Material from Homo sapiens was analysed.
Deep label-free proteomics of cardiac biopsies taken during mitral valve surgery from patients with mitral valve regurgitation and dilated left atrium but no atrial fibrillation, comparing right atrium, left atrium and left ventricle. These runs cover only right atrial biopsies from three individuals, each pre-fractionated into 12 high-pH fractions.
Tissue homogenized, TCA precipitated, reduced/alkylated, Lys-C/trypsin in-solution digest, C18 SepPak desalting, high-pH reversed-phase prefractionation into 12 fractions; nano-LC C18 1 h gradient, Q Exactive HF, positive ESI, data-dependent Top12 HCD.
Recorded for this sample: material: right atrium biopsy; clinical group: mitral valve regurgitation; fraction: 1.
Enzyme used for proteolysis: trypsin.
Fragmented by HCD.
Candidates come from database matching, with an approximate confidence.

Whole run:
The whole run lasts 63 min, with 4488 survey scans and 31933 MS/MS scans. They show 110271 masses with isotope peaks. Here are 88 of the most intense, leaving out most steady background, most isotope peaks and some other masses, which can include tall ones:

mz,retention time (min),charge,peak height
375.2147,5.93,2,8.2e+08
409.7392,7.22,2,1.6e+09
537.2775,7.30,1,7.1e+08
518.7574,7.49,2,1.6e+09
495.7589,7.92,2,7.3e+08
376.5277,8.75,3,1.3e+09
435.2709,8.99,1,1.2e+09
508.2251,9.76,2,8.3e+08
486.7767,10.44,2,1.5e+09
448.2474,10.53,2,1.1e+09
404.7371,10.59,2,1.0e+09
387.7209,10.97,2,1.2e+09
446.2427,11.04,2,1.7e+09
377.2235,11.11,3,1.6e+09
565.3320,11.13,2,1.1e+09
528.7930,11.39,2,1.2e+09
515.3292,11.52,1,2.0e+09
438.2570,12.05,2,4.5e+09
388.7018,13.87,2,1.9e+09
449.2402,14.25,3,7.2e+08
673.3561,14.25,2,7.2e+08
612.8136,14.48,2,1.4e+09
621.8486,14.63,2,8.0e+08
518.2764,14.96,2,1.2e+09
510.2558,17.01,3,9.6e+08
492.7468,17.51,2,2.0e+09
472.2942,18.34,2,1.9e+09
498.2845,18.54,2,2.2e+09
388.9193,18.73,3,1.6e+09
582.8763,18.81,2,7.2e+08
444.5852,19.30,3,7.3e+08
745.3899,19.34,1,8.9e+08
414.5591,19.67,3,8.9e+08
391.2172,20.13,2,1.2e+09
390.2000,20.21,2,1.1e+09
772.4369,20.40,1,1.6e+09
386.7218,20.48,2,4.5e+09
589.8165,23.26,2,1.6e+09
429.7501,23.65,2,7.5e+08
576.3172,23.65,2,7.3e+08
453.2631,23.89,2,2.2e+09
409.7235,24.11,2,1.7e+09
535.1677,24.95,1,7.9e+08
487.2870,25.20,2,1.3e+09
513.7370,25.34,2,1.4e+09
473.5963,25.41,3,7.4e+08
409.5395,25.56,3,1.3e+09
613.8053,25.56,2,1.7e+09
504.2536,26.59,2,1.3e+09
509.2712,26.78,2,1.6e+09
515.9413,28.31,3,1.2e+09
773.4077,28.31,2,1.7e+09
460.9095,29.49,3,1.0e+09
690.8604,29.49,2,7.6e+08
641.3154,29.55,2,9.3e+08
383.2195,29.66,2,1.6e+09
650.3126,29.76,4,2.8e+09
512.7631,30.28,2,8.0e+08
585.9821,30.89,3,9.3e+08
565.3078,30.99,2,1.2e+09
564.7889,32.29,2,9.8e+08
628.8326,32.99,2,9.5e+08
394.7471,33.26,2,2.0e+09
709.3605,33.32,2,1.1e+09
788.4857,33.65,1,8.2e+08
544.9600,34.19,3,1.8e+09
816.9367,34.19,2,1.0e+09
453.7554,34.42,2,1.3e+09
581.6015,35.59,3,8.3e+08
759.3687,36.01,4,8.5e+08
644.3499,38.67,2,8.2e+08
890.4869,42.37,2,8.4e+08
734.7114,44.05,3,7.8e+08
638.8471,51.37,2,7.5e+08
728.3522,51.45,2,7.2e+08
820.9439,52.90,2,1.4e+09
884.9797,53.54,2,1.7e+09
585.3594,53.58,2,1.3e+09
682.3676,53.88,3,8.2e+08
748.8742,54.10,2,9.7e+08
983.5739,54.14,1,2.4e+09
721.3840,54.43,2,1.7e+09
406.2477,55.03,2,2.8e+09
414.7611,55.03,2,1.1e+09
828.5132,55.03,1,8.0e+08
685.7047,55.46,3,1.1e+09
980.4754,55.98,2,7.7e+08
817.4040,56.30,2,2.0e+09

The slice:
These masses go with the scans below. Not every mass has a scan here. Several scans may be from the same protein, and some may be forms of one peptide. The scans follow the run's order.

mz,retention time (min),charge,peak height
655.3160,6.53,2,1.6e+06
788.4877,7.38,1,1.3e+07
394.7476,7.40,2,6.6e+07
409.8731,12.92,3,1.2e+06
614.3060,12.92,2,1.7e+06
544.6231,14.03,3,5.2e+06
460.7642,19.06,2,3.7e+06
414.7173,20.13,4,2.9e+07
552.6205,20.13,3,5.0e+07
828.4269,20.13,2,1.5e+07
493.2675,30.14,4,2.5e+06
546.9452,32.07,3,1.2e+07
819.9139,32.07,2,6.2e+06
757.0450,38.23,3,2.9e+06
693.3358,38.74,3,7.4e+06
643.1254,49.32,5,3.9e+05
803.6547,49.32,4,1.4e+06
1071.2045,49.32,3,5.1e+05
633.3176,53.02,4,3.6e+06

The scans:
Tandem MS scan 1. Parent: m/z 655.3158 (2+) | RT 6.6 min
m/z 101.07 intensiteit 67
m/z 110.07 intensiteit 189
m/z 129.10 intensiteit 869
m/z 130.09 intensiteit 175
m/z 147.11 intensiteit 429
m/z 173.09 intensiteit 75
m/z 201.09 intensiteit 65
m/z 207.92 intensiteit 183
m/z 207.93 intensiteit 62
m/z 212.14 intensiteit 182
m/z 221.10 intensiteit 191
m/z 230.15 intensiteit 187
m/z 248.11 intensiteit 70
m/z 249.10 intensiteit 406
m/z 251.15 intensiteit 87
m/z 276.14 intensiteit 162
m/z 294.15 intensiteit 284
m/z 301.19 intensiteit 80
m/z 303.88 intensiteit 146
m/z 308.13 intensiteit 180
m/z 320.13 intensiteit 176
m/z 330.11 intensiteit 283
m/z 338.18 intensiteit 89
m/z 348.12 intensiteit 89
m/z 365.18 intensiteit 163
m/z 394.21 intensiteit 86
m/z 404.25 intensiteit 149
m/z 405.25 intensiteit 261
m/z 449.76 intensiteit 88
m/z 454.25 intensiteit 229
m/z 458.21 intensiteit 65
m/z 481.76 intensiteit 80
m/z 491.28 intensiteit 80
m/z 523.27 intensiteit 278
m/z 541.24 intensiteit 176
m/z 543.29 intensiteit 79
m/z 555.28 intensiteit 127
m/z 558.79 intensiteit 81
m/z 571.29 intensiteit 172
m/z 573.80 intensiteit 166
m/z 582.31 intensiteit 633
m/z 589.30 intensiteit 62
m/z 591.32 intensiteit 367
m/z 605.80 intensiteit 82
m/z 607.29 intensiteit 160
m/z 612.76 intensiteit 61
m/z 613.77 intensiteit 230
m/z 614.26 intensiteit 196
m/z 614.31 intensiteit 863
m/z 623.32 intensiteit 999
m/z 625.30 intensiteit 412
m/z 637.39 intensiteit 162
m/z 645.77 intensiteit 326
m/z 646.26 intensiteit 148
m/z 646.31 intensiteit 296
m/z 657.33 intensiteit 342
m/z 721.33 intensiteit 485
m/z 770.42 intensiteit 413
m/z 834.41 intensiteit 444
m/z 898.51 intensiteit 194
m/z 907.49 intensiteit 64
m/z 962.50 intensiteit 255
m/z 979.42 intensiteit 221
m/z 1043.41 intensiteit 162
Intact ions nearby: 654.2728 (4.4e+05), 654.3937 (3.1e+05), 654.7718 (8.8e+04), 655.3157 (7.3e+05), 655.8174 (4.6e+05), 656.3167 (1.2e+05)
Peak labels:
147.11 y(1) +K
294.15 y(2) +M(ox)
365.18 y(3) +A
607.29 y(5) +NQ
721.33 y(6) +N
834.41 y(7) +L
962.50 y(8) +K
481.76 y(8)^2+
555.28 y(9)^2+ +M(ox)
201.09 b(2) +EA
348.12 b(3) +M(ox)
589.30 b(5) +KL
129.10 y(1)-H2O
130.09 y(1)-NH3
230.15 y(2)-CH4SO
276.14 y(2)-H2O
301.19 y(3)-CH4SO
543.29 y(5)-CH4SO
657.33 y(6)-CH4SO
770.42 y(7)-CH4SO
898.51 y(8)-CH4SO
449.76 y(8)-CH4SO^2+
523.27 y(9)-CH4SO^2+
330.11 b(3)-H2O
458.21 b(4)-H2O
571.29 b(5)-H2O
173.09 a(2)
623.32 precursor-CH4SO^2+
646.31 precursor-H2O^2+
101.07 imm Q
Assignment: EAM(ox)KLNNQAM(ox)K
P(correct): 99%
Alternative assignments: none

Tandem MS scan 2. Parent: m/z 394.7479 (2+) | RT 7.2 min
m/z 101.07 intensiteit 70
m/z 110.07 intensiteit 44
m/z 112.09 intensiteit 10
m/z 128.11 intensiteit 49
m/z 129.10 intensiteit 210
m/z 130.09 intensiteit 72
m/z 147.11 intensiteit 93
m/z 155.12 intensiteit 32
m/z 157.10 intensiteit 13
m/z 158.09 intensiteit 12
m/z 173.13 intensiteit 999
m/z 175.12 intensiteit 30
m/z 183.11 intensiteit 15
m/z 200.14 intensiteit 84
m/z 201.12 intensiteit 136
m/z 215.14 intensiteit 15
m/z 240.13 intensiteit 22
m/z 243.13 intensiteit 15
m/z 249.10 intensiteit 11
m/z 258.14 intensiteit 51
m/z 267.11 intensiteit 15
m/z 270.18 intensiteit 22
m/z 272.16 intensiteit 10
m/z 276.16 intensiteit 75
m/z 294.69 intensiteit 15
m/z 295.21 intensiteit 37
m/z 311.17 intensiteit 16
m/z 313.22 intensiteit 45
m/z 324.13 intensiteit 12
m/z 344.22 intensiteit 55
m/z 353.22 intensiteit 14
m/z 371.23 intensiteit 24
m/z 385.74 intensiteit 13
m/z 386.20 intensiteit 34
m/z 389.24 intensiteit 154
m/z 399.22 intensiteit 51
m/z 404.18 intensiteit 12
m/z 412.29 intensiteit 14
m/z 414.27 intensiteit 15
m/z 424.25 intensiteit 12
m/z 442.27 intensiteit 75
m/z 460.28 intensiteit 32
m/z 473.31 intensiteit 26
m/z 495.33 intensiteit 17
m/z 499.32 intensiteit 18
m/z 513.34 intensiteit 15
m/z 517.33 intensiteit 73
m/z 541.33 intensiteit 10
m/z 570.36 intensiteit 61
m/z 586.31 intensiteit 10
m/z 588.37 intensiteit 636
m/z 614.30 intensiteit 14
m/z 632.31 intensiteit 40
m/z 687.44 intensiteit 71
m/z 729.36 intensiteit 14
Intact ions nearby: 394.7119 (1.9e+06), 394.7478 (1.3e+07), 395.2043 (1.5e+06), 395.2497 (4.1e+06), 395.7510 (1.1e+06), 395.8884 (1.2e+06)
Peak labels:
147.11 y(1) +K
276.16 y(2) +E
389.24 y(3) +L
517.33 y(4) +K
588.37 y(5) +A
294.69 y(5)^2+
687.44 y(6) +V
344.22 y(6)^2+
201.12 b(2) +TV
272.16 b(3) +A
513.34 b(5) +KL
129.10 y(1)-H2O
130.09 y(1)-NH3
258.14 y(2)-H2O
371.23 y(3)-H2O
499.32 y(4)-H2O
570.36 y(5)-H2O
183.11 b(2)-H2O
495.33 b(5)-H2O
173.13 a(2)
385.74 precursor-H2O^2+
200.14 AK internal
215.14 LE-CO internal
243.13 LE internal
313.22 AKL internal
412.29 VAKL internal
442.27 AKLE internal
Assignment: TVAKLEK
P(correct): 99%
Alternative assignments: none

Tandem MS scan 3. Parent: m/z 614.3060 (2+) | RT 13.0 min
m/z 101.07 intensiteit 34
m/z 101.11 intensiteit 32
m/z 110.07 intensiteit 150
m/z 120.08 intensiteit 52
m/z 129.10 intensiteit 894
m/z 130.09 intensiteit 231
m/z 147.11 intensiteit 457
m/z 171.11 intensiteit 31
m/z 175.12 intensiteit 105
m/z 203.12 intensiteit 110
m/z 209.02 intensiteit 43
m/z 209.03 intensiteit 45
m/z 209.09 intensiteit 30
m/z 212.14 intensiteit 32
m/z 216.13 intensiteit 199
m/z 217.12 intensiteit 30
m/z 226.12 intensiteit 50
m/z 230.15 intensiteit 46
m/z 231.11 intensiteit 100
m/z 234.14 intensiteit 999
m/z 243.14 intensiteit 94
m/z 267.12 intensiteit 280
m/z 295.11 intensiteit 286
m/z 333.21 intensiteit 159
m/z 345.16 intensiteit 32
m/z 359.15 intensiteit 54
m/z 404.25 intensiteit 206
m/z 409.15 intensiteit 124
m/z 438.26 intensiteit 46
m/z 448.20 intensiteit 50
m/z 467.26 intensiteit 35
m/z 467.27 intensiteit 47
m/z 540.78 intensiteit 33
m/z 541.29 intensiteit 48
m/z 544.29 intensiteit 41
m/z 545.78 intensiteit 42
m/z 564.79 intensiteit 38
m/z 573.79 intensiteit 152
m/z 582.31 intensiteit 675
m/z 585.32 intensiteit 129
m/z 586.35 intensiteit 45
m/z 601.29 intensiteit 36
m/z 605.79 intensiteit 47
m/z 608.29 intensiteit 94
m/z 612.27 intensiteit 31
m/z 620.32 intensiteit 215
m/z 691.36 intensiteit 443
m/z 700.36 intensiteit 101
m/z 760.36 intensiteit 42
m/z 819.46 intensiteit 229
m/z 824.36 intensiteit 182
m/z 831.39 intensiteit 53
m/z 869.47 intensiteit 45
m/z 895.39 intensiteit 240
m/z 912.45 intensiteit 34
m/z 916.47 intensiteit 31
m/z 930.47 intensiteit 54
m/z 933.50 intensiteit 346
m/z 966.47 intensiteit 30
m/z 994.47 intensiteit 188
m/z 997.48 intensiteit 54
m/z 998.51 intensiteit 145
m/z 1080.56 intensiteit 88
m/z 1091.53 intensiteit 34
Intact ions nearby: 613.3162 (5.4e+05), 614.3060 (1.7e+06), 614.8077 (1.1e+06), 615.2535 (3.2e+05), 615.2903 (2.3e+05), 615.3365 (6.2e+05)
Peak labels:
147.11 y(1) +K
234.14 y(2) +S
333.21 y(3) +V
404.25 y(4) +A
620.32 y(6) +TD
691.36 y(7) +A
819.46 y(8) +K
933.50 y(9) +N
467.26 y(9)^2+
1080.56 y(10) +F
540.78 y(10)^2+
295.11 b(2) +M(ox)F
409.15 b(3) +N
608.29 b(5) +KA
824.36 b(7) +TD
895.39 b(8) +A
448.20 b(8)^2+
994.47 b(9) +V
129.10 y(1)-H2O
130.09 y(1)-NH3
216.13 y(2)-H2O
217.12 y(2)-NH3
916.47 y(9)-NH3
231.11 b(2)-CH4SO
345.16 b(3)-CH4SO
544.29 b(5)-CH4SO
760.36 b(7)-CH4SO
831.39 b(8)-CH4SO
930.47 b(9)-CH4SO
267.12 a(2)
966.47 a(9)
582.31 precursor-CH4SO^2+
605.79 precursor-NH3^2+
171.11 AV internal
243.14 NK internal
359.15 ATDA internal
101.11 imm K
120.08 imm F
Assignment: M(ox)FNKATDAVSK
P(correct): 99%
Alternative assignments: none

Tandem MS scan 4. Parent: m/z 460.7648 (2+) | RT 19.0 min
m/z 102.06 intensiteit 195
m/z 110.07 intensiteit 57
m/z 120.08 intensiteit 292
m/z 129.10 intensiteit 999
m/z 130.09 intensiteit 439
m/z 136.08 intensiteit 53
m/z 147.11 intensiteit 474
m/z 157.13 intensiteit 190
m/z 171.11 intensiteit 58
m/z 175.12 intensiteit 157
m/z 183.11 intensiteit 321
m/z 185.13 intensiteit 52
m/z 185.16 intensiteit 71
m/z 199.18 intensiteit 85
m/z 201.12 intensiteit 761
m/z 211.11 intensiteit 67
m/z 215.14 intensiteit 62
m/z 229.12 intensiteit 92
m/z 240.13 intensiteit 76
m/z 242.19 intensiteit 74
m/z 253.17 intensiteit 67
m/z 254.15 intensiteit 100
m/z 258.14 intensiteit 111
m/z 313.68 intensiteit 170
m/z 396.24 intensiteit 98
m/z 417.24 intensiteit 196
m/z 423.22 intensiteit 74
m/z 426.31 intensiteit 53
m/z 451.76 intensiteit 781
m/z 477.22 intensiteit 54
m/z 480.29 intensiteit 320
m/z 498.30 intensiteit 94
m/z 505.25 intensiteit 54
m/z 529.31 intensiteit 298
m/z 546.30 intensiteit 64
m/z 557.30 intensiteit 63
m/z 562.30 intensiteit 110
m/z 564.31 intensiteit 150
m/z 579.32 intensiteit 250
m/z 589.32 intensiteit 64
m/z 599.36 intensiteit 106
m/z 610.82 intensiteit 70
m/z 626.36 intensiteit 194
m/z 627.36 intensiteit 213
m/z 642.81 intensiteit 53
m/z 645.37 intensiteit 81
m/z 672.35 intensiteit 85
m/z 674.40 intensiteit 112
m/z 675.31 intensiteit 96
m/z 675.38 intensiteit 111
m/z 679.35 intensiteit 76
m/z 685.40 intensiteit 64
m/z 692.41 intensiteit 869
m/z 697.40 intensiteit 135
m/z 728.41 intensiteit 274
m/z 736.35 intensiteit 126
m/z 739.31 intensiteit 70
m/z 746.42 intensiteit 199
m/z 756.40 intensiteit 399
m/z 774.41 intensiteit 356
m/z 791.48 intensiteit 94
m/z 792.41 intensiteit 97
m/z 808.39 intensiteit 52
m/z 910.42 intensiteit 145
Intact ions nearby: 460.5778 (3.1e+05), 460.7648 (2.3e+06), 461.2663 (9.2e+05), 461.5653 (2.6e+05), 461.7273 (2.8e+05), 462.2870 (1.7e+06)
Peak labels:
147.11 y(1) +K
423.22 y(3) +FE
579.32 y(4) +R
692.41 y(5) +I
791.48 y(6) +V
396.24 y(6)^2+
229.12 b(2) +EV
498.30 b(4) +IR
645.37 b(5) +F
774.41 b(6) +E
129.10 y(1)-H2O
130.09 y(1)-NH3
258.14 y(2)-H2O
562.30 y(4)-NH3
674.40 y(5)-H2O
675.38 y(5)-NH3
211.11 b(2)-H2O
480.29 b(4)-H2O
627.36 b(5)-H2O
756.40 b(6)-H2O
102.06 a(1)
201.12 a(2)
746.42 a(6)
451.76 precursor-H2O^2+
546.30 IRFE internal
120.08 imm F
Assignment: EVIRFEK
P(correct): 99%
Alternative assignments: none

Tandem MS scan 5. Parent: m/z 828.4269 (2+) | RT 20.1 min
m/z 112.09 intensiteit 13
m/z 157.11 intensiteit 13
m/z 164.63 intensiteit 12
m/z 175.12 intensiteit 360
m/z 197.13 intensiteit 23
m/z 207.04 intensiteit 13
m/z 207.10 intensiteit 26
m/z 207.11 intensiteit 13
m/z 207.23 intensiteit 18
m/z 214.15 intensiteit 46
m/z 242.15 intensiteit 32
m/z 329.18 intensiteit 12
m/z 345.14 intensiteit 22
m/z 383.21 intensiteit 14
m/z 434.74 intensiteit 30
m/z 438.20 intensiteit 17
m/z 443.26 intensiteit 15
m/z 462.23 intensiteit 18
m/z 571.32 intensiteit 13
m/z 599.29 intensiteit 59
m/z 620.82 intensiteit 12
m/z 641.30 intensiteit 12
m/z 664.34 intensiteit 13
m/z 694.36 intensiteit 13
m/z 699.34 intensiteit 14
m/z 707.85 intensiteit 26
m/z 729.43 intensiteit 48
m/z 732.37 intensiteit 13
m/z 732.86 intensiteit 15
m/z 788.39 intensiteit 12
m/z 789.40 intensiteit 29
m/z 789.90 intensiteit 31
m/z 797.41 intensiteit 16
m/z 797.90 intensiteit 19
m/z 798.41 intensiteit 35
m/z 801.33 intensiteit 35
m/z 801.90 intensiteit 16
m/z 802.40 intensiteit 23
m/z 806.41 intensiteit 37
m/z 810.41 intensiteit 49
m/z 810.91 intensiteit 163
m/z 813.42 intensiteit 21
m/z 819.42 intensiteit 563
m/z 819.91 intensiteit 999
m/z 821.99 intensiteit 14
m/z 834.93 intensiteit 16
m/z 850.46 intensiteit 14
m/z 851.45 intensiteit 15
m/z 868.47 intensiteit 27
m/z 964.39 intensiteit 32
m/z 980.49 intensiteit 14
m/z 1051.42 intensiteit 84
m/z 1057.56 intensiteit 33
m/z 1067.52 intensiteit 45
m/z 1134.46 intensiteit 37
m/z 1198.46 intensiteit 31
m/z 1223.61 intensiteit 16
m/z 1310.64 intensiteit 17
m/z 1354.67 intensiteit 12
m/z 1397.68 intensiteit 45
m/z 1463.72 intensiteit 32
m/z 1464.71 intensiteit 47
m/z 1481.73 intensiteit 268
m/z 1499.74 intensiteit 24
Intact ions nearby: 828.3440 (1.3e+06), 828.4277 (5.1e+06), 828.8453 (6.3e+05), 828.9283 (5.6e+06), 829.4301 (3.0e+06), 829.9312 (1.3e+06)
Peak labels:
175.12 y(1) +R
462.23 y(4) +TAD
599.29 y(5) +H
868.47 y(7) +IR
434.74 y(7)^2+
620.82 y(11)^2+
664.34 y(12)^2+ +S
707.85 y(13)^2+ +S
242.15 b(2) +QL
329.18 b(3) +S
1057.56 b(10)
1481.73 b(14)
157.11 y(1)-H2O
850.46 y(7)-H2O
851.45 y(7)-NH3
980.49 y(8)-NH3
1067.52 y(9)-NH3
1223.61 y(11)-NH3
1310.64 y(12)-NH3
1397.68 y(13)-NH3
699.34 y(13)-NH3^2+
1463.72 b(14)-H2O
1464.71 b(14)-NH3
732.37 b(14)-H2O^2+
732.86 b(14)-NH3^2+
214.15 a(2)
819.42 precursor-H2O^2+
819.91 precursor-NH3^2+
112.09 imm R-NH3
Assignment: QLSSGVSEIRHTADR
P(correct): 99%
Alternative assignments: none

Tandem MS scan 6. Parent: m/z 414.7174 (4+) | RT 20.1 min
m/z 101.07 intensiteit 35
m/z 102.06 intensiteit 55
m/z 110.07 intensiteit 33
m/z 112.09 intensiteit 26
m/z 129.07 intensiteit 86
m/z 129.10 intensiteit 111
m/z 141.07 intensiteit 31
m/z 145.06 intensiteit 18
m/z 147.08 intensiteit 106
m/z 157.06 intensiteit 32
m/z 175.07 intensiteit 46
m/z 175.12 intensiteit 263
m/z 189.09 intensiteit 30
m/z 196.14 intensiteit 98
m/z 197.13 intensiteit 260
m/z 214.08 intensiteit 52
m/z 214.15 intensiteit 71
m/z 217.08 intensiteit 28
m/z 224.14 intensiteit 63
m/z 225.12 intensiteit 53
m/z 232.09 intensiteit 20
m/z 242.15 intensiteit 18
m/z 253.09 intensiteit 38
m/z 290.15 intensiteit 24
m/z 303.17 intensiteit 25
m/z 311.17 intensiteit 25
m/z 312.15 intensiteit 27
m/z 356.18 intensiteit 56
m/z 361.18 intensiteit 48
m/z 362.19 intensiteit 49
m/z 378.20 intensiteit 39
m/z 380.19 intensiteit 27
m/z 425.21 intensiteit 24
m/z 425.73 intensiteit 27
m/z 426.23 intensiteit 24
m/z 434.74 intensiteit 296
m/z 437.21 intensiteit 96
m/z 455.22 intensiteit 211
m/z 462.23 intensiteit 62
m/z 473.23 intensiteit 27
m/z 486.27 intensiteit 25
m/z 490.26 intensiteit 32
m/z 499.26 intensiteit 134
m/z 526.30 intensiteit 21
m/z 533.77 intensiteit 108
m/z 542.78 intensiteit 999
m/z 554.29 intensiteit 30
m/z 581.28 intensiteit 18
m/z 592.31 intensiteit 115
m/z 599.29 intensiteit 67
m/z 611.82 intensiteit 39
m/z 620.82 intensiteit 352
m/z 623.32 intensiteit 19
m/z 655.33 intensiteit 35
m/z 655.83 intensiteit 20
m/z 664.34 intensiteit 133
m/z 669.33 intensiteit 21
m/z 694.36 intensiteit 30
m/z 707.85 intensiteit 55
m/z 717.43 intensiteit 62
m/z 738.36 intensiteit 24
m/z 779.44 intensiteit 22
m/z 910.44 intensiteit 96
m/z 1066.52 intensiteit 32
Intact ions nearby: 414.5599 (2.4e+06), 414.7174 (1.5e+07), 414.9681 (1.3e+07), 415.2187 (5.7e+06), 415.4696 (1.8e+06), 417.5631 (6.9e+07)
The same neutral mass as scan 5, in a different charge state and at about the same time. The peaks in common include scan 5's b(2), y(1), y(4), y(5), y(7)^2+, y(11)^2+, y(12)^2+ and y(13)^2+.
Peak labels:
175.12 y(1) +R
290.15 y(2) +D
361.18 y(3) +A
462.23 y(4) +T
599.29 y(5) +H
378.20 y(6)^2+ +R
434.74 y(7)^2+ +I
499.26 y(8)^2+ +E
542.78 y(9)^2+ +S
362.19 y(9)^3+
592.31 y(10)^2+ +V
620.82 y(11)^2+ +G
664.34 y(12)^2+ +S
707.85 y(13)^2+ +S
242.15 b(2) +QL
473.23 b(5) +SSG
581.28 y(5)-H2O
738.36 y(6)-NH3
425.73 y(7)-H2O^2+
426.23 y(7)-NH3^2+
490.26 y(8)-H2O^2+
533.77 y(9)-H2O^2+
611.82 y(11)-H2O^2+
655.33 y(12)-H2O^2+
655.83 y(12)-NH3^2+
224.14 b(2)-H2O
225.12 b(2)-NH3
311.17 b(3)-H2O
312.15 b(3)-NH3
455.22 b(5)-H2O
554.29 b(6)-H2O
101.07 a(1)
214.15 a(2)
145.06 SG internal
147.08 SS-CO internal
157.06 SS-H2O internal
175.07 SS internal
189.09 SE-CO internal
214.08 SSG-H2O internal
217.08 SE internal
232.09 SSG internal
486.27 SEIR internal
102.06 imm E
110.07 imm H
112.09 imm R-NH3
Assignment: QLSSGVSEIRHTADR
P(correct): 99%
Alternative assignments: none

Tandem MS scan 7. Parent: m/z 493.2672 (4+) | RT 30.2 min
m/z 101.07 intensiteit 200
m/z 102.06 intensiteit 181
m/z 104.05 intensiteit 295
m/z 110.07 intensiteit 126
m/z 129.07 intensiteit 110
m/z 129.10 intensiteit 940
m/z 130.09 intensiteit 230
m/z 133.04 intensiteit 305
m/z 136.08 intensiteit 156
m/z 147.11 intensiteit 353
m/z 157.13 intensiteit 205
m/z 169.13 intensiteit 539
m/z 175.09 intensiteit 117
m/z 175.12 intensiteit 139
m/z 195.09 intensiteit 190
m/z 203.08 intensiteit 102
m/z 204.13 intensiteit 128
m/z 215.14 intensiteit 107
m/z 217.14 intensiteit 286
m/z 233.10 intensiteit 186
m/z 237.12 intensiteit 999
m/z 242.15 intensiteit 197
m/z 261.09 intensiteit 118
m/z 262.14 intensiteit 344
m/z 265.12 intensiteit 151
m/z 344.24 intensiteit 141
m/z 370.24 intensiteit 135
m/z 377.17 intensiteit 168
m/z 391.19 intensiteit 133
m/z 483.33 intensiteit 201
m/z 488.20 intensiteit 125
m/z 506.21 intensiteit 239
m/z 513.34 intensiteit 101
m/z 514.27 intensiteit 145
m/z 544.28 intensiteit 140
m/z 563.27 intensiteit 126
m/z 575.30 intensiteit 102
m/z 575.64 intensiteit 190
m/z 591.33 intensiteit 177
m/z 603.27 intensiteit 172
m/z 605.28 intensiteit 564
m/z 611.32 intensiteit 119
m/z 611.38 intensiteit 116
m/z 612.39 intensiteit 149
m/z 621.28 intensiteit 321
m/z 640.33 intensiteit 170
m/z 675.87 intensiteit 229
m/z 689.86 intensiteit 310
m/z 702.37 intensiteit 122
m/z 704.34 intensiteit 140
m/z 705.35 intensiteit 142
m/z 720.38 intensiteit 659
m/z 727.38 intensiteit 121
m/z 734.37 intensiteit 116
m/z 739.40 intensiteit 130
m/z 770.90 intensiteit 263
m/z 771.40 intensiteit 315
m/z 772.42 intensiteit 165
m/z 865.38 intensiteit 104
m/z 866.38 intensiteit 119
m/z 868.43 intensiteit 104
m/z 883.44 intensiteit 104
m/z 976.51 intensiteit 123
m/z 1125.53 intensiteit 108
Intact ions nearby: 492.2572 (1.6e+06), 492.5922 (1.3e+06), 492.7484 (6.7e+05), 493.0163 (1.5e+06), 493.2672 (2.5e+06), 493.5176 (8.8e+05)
Peak labels:
147.11 y(1) +K
204.13 y(2) +G
575.30 y(5) +EEL
727.38 y(12)^2+
770.90 y(13)^2+ +S
514.27 y(13)^3+
575.64 y(15)^3+ +AL
129.10 y(1)-H2O
130.09 y(1)-NH3
217.14 a(2)
102.06 imm E
104.05 imm M
110.07 imm H
771.40 y(13)^2+ M+1
Assignment: LMALSHENEKLKEELGK picked at isotope +1
P(correct): 85%
Alternative assignments: none

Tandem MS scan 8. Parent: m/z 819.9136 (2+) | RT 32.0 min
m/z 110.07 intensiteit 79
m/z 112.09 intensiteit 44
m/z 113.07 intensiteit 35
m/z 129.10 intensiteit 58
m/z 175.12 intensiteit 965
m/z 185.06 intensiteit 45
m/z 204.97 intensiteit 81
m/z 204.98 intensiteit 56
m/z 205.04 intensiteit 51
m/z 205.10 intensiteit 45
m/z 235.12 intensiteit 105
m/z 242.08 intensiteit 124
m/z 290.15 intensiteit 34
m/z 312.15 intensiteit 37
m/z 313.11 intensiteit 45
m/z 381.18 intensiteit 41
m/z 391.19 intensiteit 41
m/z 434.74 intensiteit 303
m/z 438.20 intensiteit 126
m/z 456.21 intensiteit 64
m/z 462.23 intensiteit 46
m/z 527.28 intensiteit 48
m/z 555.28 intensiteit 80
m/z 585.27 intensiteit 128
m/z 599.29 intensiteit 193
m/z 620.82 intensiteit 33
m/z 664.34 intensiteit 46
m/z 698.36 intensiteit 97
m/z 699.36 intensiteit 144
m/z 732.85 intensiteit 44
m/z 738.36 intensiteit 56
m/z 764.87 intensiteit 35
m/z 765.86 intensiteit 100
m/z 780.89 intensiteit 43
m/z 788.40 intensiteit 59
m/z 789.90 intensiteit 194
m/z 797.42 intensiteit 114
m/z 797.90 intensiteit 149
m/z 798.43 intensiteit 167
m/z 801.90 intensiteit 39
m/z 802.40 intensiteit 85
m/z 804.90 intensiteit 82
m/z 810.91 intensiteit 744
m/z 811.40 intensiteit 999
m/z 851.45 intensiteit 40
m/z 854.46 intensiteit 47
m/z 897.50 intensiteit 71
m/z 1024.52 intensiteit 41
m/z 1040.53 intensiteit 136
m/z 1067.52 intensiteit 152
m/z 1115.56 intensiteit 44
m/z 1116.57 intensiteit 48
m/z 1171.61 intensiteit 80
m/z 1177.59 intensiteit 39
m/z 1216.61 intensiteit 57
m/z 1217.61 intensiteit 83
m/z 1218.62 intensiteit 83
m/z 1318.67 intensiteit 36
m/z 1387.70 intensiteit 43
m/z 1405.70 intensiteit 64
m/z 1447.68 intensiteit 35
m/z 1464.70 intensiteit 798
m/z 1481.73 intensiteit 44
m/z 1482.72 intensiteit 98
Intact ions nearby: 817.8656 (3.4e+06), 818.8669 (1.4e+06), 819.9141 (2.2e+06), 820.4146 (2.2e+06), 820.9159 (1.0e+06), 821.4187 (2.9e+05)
Relative to scan 5, the neutral mass is about 17.03 Da lighter. The peaks in common include scan 5's y(1), y(4), y(5), y(7)^2+, y(11)^2+ and y(12)^2+. Shifted by that mass: that scan's b(3) to 312.15, b(10) to 1040.53, b(14) to 1464.70.
Peak labels:
175.12 y(1) +R
290.15 y(2) +D
462.23 y(4) +TA
599.29 y(5) +H
434.74 y(7)^2+ +IR
620.82 y(11)^2+
664.34 y(12)^2+ +S
312.15 b(3) +(pyro)-QLS
456.21 b(5) +SG
555.28 b(6) +V
1040.53 b(10)
1177.59 b(11) +H
1464.70 b(14) +TAD
732.85 b(14)^2+
738.36 y(6)-NH3
851.45 y(7)-NH3
1067.52 y(9)-NH3
381.18 b(4)-H2O
438.20 b(5)-H2O
1447.68 b(14)-NH3
527.28 a(6)
810.91 precursor-H2O^2+
811.40 precursor-NH3^2+
110.07 imm H
112.09 imm R-NH3
Assignment: (pyro)-QLSSGVSEIRHTADR
P(correct): 99%
Alternative assignments: none

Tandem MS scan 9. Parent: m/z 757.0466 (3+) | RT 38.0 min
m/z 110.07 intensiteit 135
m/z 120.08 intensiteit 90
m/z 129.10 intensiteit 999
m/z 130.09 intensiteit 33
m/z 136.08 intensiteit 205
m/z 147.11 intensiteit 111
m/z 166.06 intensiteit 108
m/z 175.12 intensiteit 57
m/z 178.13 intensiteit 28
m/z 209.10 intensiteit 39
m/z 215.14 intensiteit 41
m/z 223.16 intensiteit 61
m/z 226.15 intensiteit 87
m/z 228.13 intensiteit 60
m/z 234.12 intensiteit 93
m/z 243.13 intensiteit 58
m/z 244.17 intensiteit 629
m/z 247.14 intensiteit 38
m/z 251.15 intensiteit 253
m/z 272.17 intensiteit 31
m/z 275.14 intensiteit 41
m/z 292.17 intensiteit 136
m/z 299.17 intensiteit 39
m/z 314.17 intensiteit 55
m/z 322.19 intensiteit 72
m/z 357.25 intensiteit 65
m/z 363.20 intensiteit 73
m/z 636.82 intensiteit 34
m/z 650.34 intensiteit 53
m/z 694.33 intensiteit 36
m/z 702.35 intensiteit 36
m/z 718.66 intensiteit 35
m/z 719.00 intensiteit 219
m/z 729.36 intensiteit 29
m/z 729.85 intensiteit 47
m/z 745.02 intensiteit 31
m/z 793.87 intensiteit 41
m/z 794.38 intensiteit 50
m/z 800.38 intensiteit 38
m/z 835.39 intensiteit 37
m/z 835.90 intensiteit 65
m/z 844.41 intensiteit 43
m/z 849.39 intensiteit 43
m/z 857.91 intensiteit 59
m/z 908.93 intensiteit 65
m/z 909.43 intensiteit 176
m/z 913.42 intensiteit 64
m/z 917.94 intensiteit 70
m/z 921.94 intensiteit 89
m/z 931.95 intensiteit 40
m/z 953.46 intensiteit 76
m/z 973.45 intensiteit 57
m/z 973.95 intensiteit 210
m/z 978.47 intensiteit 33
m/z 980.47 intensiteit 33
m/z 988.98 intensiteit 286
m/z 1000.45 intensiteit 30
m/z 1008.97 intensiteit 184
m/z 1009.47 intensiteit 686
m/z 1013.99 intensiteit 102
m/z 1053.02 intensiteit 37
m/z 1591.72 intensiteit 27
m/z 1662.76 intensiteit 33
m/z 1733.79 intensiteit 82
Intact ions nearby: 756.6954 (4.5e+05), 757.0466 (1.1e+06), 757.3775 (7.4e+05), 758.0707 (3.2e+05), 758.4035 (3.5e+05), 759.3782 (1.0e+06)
Peak labels:
175.12 y(1) +R
636.82 y(11)^2+
694.33 y(12)^2+ +D
729.85 y(13)^2+ +A
793.87 y(14)^2+ +Q
857.91 y(15)^2+ +Q
921.94 y(16)^2+ +Q
978.47 y(17)^2+ +L
1013.99 y(18)^2+ +A
243.13 b(2) +IQ(deam)
314.17 b(3) +A
849.39 y(15)-NH3^2+
913.42 y(16)-NH3^2+
980.47 b(9)-NH3
215.14 a(2)
794.38 y(14)^2+ M+1
Assignment: IQ(deam)ALQQQADEAEDRAQGLQR
P(correct): 90%
Alternative assignments: none

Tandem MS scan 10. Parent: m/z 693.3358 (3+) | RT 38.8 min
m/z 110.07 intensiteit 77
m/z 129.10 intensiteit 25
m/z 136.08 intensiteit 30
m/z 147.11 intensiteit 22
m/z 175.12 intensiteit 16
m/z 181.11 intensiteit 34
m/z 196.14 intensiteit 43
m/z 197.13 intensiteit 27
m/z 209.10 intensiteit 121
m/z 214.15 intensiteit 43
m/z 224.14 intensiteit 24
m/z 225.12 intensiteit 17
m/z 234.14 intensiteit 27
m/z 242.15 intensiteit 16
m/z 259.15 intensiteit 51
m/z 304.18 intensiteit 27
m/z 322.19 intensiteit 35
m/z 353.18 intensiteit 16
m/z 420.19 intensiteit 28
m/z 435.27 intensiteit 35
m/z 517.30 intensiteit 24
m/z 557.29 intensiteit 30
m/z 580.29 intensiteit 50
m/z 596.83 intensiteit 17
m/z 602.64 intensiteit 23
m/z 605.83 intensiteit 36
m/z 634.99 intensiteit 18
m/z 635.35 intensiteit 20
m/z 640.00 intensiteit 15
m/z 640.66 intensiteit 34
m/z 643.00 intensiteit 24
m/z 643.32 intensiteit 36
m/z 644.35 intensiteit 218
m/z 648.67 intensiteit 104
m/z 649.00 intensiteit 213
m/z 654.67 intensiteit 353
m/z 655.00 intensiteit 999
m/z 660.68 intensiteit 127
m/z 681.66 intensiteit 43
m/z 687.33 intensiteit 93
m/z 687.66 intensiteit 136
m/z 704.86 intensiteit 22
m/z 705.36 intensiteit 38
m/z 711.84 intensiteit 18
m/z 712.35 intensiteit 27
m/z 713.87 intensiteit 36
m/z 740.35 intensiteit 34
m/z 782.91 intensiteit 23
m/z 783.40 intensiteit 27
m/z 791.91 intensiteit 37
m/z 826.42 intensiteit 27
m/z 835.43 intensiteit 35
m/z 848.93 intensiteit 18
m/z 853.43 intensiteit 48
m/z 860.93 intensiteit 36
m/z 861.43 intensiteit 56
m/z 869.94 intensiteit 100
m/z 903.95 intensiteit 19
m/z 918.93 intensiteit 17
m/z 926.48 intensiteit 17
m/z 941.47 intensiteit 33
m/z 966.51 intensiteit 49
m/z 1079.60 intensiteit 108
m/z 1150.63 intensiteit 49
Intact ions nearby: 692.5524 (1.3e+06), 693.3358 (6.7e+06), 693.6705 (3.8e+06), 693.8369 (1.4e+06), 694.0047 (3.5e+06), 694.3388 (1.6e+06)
Peak labels:
175.12 y(1) +R
517.30 y(3) +RW
259.15 y(3)^2+
941.47 y(7)
605.83 y(9)^2+ +IR
713.87 y(11)^2+ +SE
791.91 y(13)^2+ +GV
918.93 y(15)^2+ +SS(ph)
242.15 b(2) +QL
596.83 y(9)-H2O^2+
704.86 y(11)-H2O^2+
705.36 y(11)-NH3^2+
782.91 y(13)-H2O^2+
783.40 y(13)-NH3^2+
826.42 y(14)-H3PO4^2+
869.94 y(15)-H3PO4^2+
926.48 y(16)-H3PO4^2+
224.14 b(2)-H2O
225.12 b(2)-NH3
214.15 a(2)
660.68 precursor-H3PO4^3+
687.33 precursor-H2O^3+
687.66 precursor-NH3^3+
110.07 imm H
Assignment: QLSS(ph)GVSEIRHTADRWR
P(correct): 40%
Alternative assignments: QLS(ph)SGVSEIRHTADRWR [35%]; QLSSGVS(ph)EIRHTADRWR [20%]

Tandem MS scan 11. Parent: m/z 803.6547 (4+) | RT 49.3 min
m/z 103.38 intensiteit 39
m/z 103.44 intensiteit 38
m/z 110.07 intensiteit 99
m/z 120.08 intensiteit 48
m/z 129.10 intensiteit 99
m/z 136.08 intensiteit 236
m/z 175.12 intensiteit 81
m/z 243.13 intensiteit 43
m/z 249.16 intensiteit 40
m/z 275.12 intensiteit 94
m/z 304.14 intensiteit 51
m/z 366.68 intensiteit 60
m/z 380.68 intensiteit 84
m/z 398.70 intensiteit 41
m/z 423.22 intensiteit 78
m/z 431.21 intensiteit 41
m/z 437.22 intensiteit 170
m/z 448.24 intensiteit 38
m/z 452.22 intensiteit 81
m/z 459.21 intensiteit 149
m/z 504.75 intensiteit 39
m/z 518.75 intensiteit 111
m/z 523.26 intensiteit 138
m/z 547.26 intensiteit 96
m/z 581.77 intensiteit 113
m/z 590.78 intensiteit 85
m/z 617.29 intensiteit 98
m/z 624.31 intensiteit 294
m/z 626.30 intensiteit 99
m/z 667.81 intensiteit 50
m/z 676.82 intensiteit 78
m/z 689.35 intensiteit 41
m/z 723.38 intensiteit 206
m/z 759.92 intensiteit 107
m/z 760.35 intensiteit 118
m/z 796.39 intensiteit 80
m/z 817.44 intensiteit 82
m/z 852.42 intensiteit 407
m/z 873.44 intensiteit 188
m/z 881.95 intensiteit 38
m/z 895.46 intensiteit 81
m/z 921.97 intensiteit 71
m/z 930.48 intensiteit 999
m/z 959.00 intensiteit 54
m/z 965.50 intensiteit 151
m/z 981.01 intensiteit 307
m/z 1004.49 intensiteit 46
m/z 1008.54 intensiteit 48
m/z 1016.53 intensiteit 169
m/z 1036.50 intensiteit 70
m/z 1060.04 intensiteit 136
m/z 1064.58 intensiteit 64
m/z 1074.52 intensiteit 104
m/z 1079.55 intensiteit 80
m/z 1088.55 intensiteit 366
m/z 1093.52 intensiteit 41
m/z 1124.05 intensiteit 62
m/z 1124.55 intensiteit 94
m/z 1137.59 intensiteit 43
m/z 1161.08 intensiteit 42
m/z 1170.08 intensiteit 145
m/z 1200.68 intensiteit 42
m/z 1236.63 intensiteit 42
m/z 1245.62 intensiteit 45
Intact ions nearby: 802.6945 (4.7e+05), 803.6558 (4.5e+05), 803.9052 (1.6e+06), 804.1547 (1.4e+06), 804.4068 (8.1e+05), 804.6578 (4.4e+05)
Peak labels:
175.12 y(1) +R
452.22 y(3) +YN
523.26 y(4) +A
624.31 y(5) +T
723.38 y(6) +V
852.42 y(7) +E
965.50 y(8) +I
1064.58 y(9) +V
759.92 y(13)^2+
817.44 y(14)^2+ +D
881.95 y(15)^2+ +E
930.48 y(16)^2+ +P
981.01 y(17)^2+ +T
1016.53 y(18)^2+ +A
1060.04 y(19)^2+ +S
1088.55 y(20)^2+ +G
1170.08 y(21)^2+ +Y
459.21 b(4)
760.35 b(7) +PGF
380.68 b(7)^2+
873.44 b(8) +L
437.22 b(8)^2+
1036.50 b(9) +Y
518.75 b(9)^2+
1093.52 b(10) +G
547.26 b(10)^2+
590.78 b(11)^2+ +S
626.30 b(12)^2+ +A
676.82 b(13)^2+ +T
617.29 b(17)^3+
1074.52 b(20)^2+ +GLQ
1124.05 b(21)^2+ +V
921.97 y(16)-NH3^2+
1079.55 y(20)-H2O^2+
1161.08 y(21)-H2O^2+
304.14 b(3)-H2O
581.77 b(11)-H2O^2+
667.81 b(13)-H2O^2+
431.21 a(4)
243.13 IE internal
275.12 HH internal
110.07 imm H
120.08 imm F
136.08 imm Y
1124.55 b(21)^2+ M+1
Assignment: SPHHPGFLYGSATPEDRGLQVIEVTAYNR
P(correct): 99%
Alternative assignments: none

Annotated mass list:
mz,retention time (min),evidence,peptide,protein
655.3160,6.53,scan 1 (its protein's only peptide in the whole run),EAM(ox)KLNNQAM(ox)K,OPTN (rests on one peptide)
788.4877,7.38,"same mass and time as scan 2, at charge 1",TVAKLEK,TPM4
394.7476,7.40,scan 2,TVAKLEK,TPM4
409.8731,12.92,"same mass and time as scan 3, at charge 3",M(ox)FNKATDAVSK,SNX1
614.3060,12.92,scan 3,M(ox)FNKATDAVSK,SNX1
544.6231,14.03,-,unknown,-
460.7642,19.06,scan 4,EVIRFEK,SNX1
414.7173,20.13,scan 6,QLSSGVSEIRHTADR,HSPB1
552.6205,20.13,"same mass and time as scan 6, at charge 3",QLSSGVSEIRHTADR,HSPB1
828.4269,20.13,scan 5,QLSSGVSEIRHTADR,HSPB1
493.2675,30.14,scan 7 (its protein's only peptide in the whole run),LMALSHENEKLKEELGK picked at isotope +1,OPTN (rests on one peptide)
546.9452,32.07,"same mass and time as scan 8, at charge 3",(pyro)-QLSSGVSEIRHTADR,HSPB1
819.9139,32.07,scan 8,(pyro)-QLSSGVSEIRHTADR,HSPB1
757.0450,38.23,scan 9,IQ(deam)ALQQQADEAEDRAQGLQR,TPM4
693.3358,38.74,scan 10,QLSS(ph)GVSEIRHTADRWR (site uncertain),HSPB1
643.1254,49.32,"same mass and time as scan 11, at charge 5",SPHHPGFLYGSATPEDRGLQVIEVTAYNR,SGCA
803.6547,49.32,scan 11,SPHHPGFLYGSATPEDRGLQVIEVTAYNR,SGCA
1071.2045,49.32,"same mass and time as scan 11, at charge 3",SPHHPGFLYGSATPEDRGLQVIEVTAYNR,SGCA
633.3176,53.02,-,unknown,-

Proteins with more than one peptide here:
- Scans 1 and 7: 2 peptides of Optineurin (OPTN, Q96CV9). These scans cover residues 56-66 and 97-113 of its 577 residues.
- Scans 2 and 9: 2 peptides of Tropomyosin alpha-4 chain (TPM4, P67936). These scans cover residues 14-33 and 209-215 of its 248 residues.
- Scans 3 and 4: 2 peptides of Sorting nexin-1 (SNX1, Q13596). These scans cover residues 287-297 and 477-483 of its 522 residues.
- Scans 5, 6, 8 and 10: 2 peptides of Heat shock protein beta-1 (HSPB1, P04792). These scans cover residues 80-96 of its 205 residues.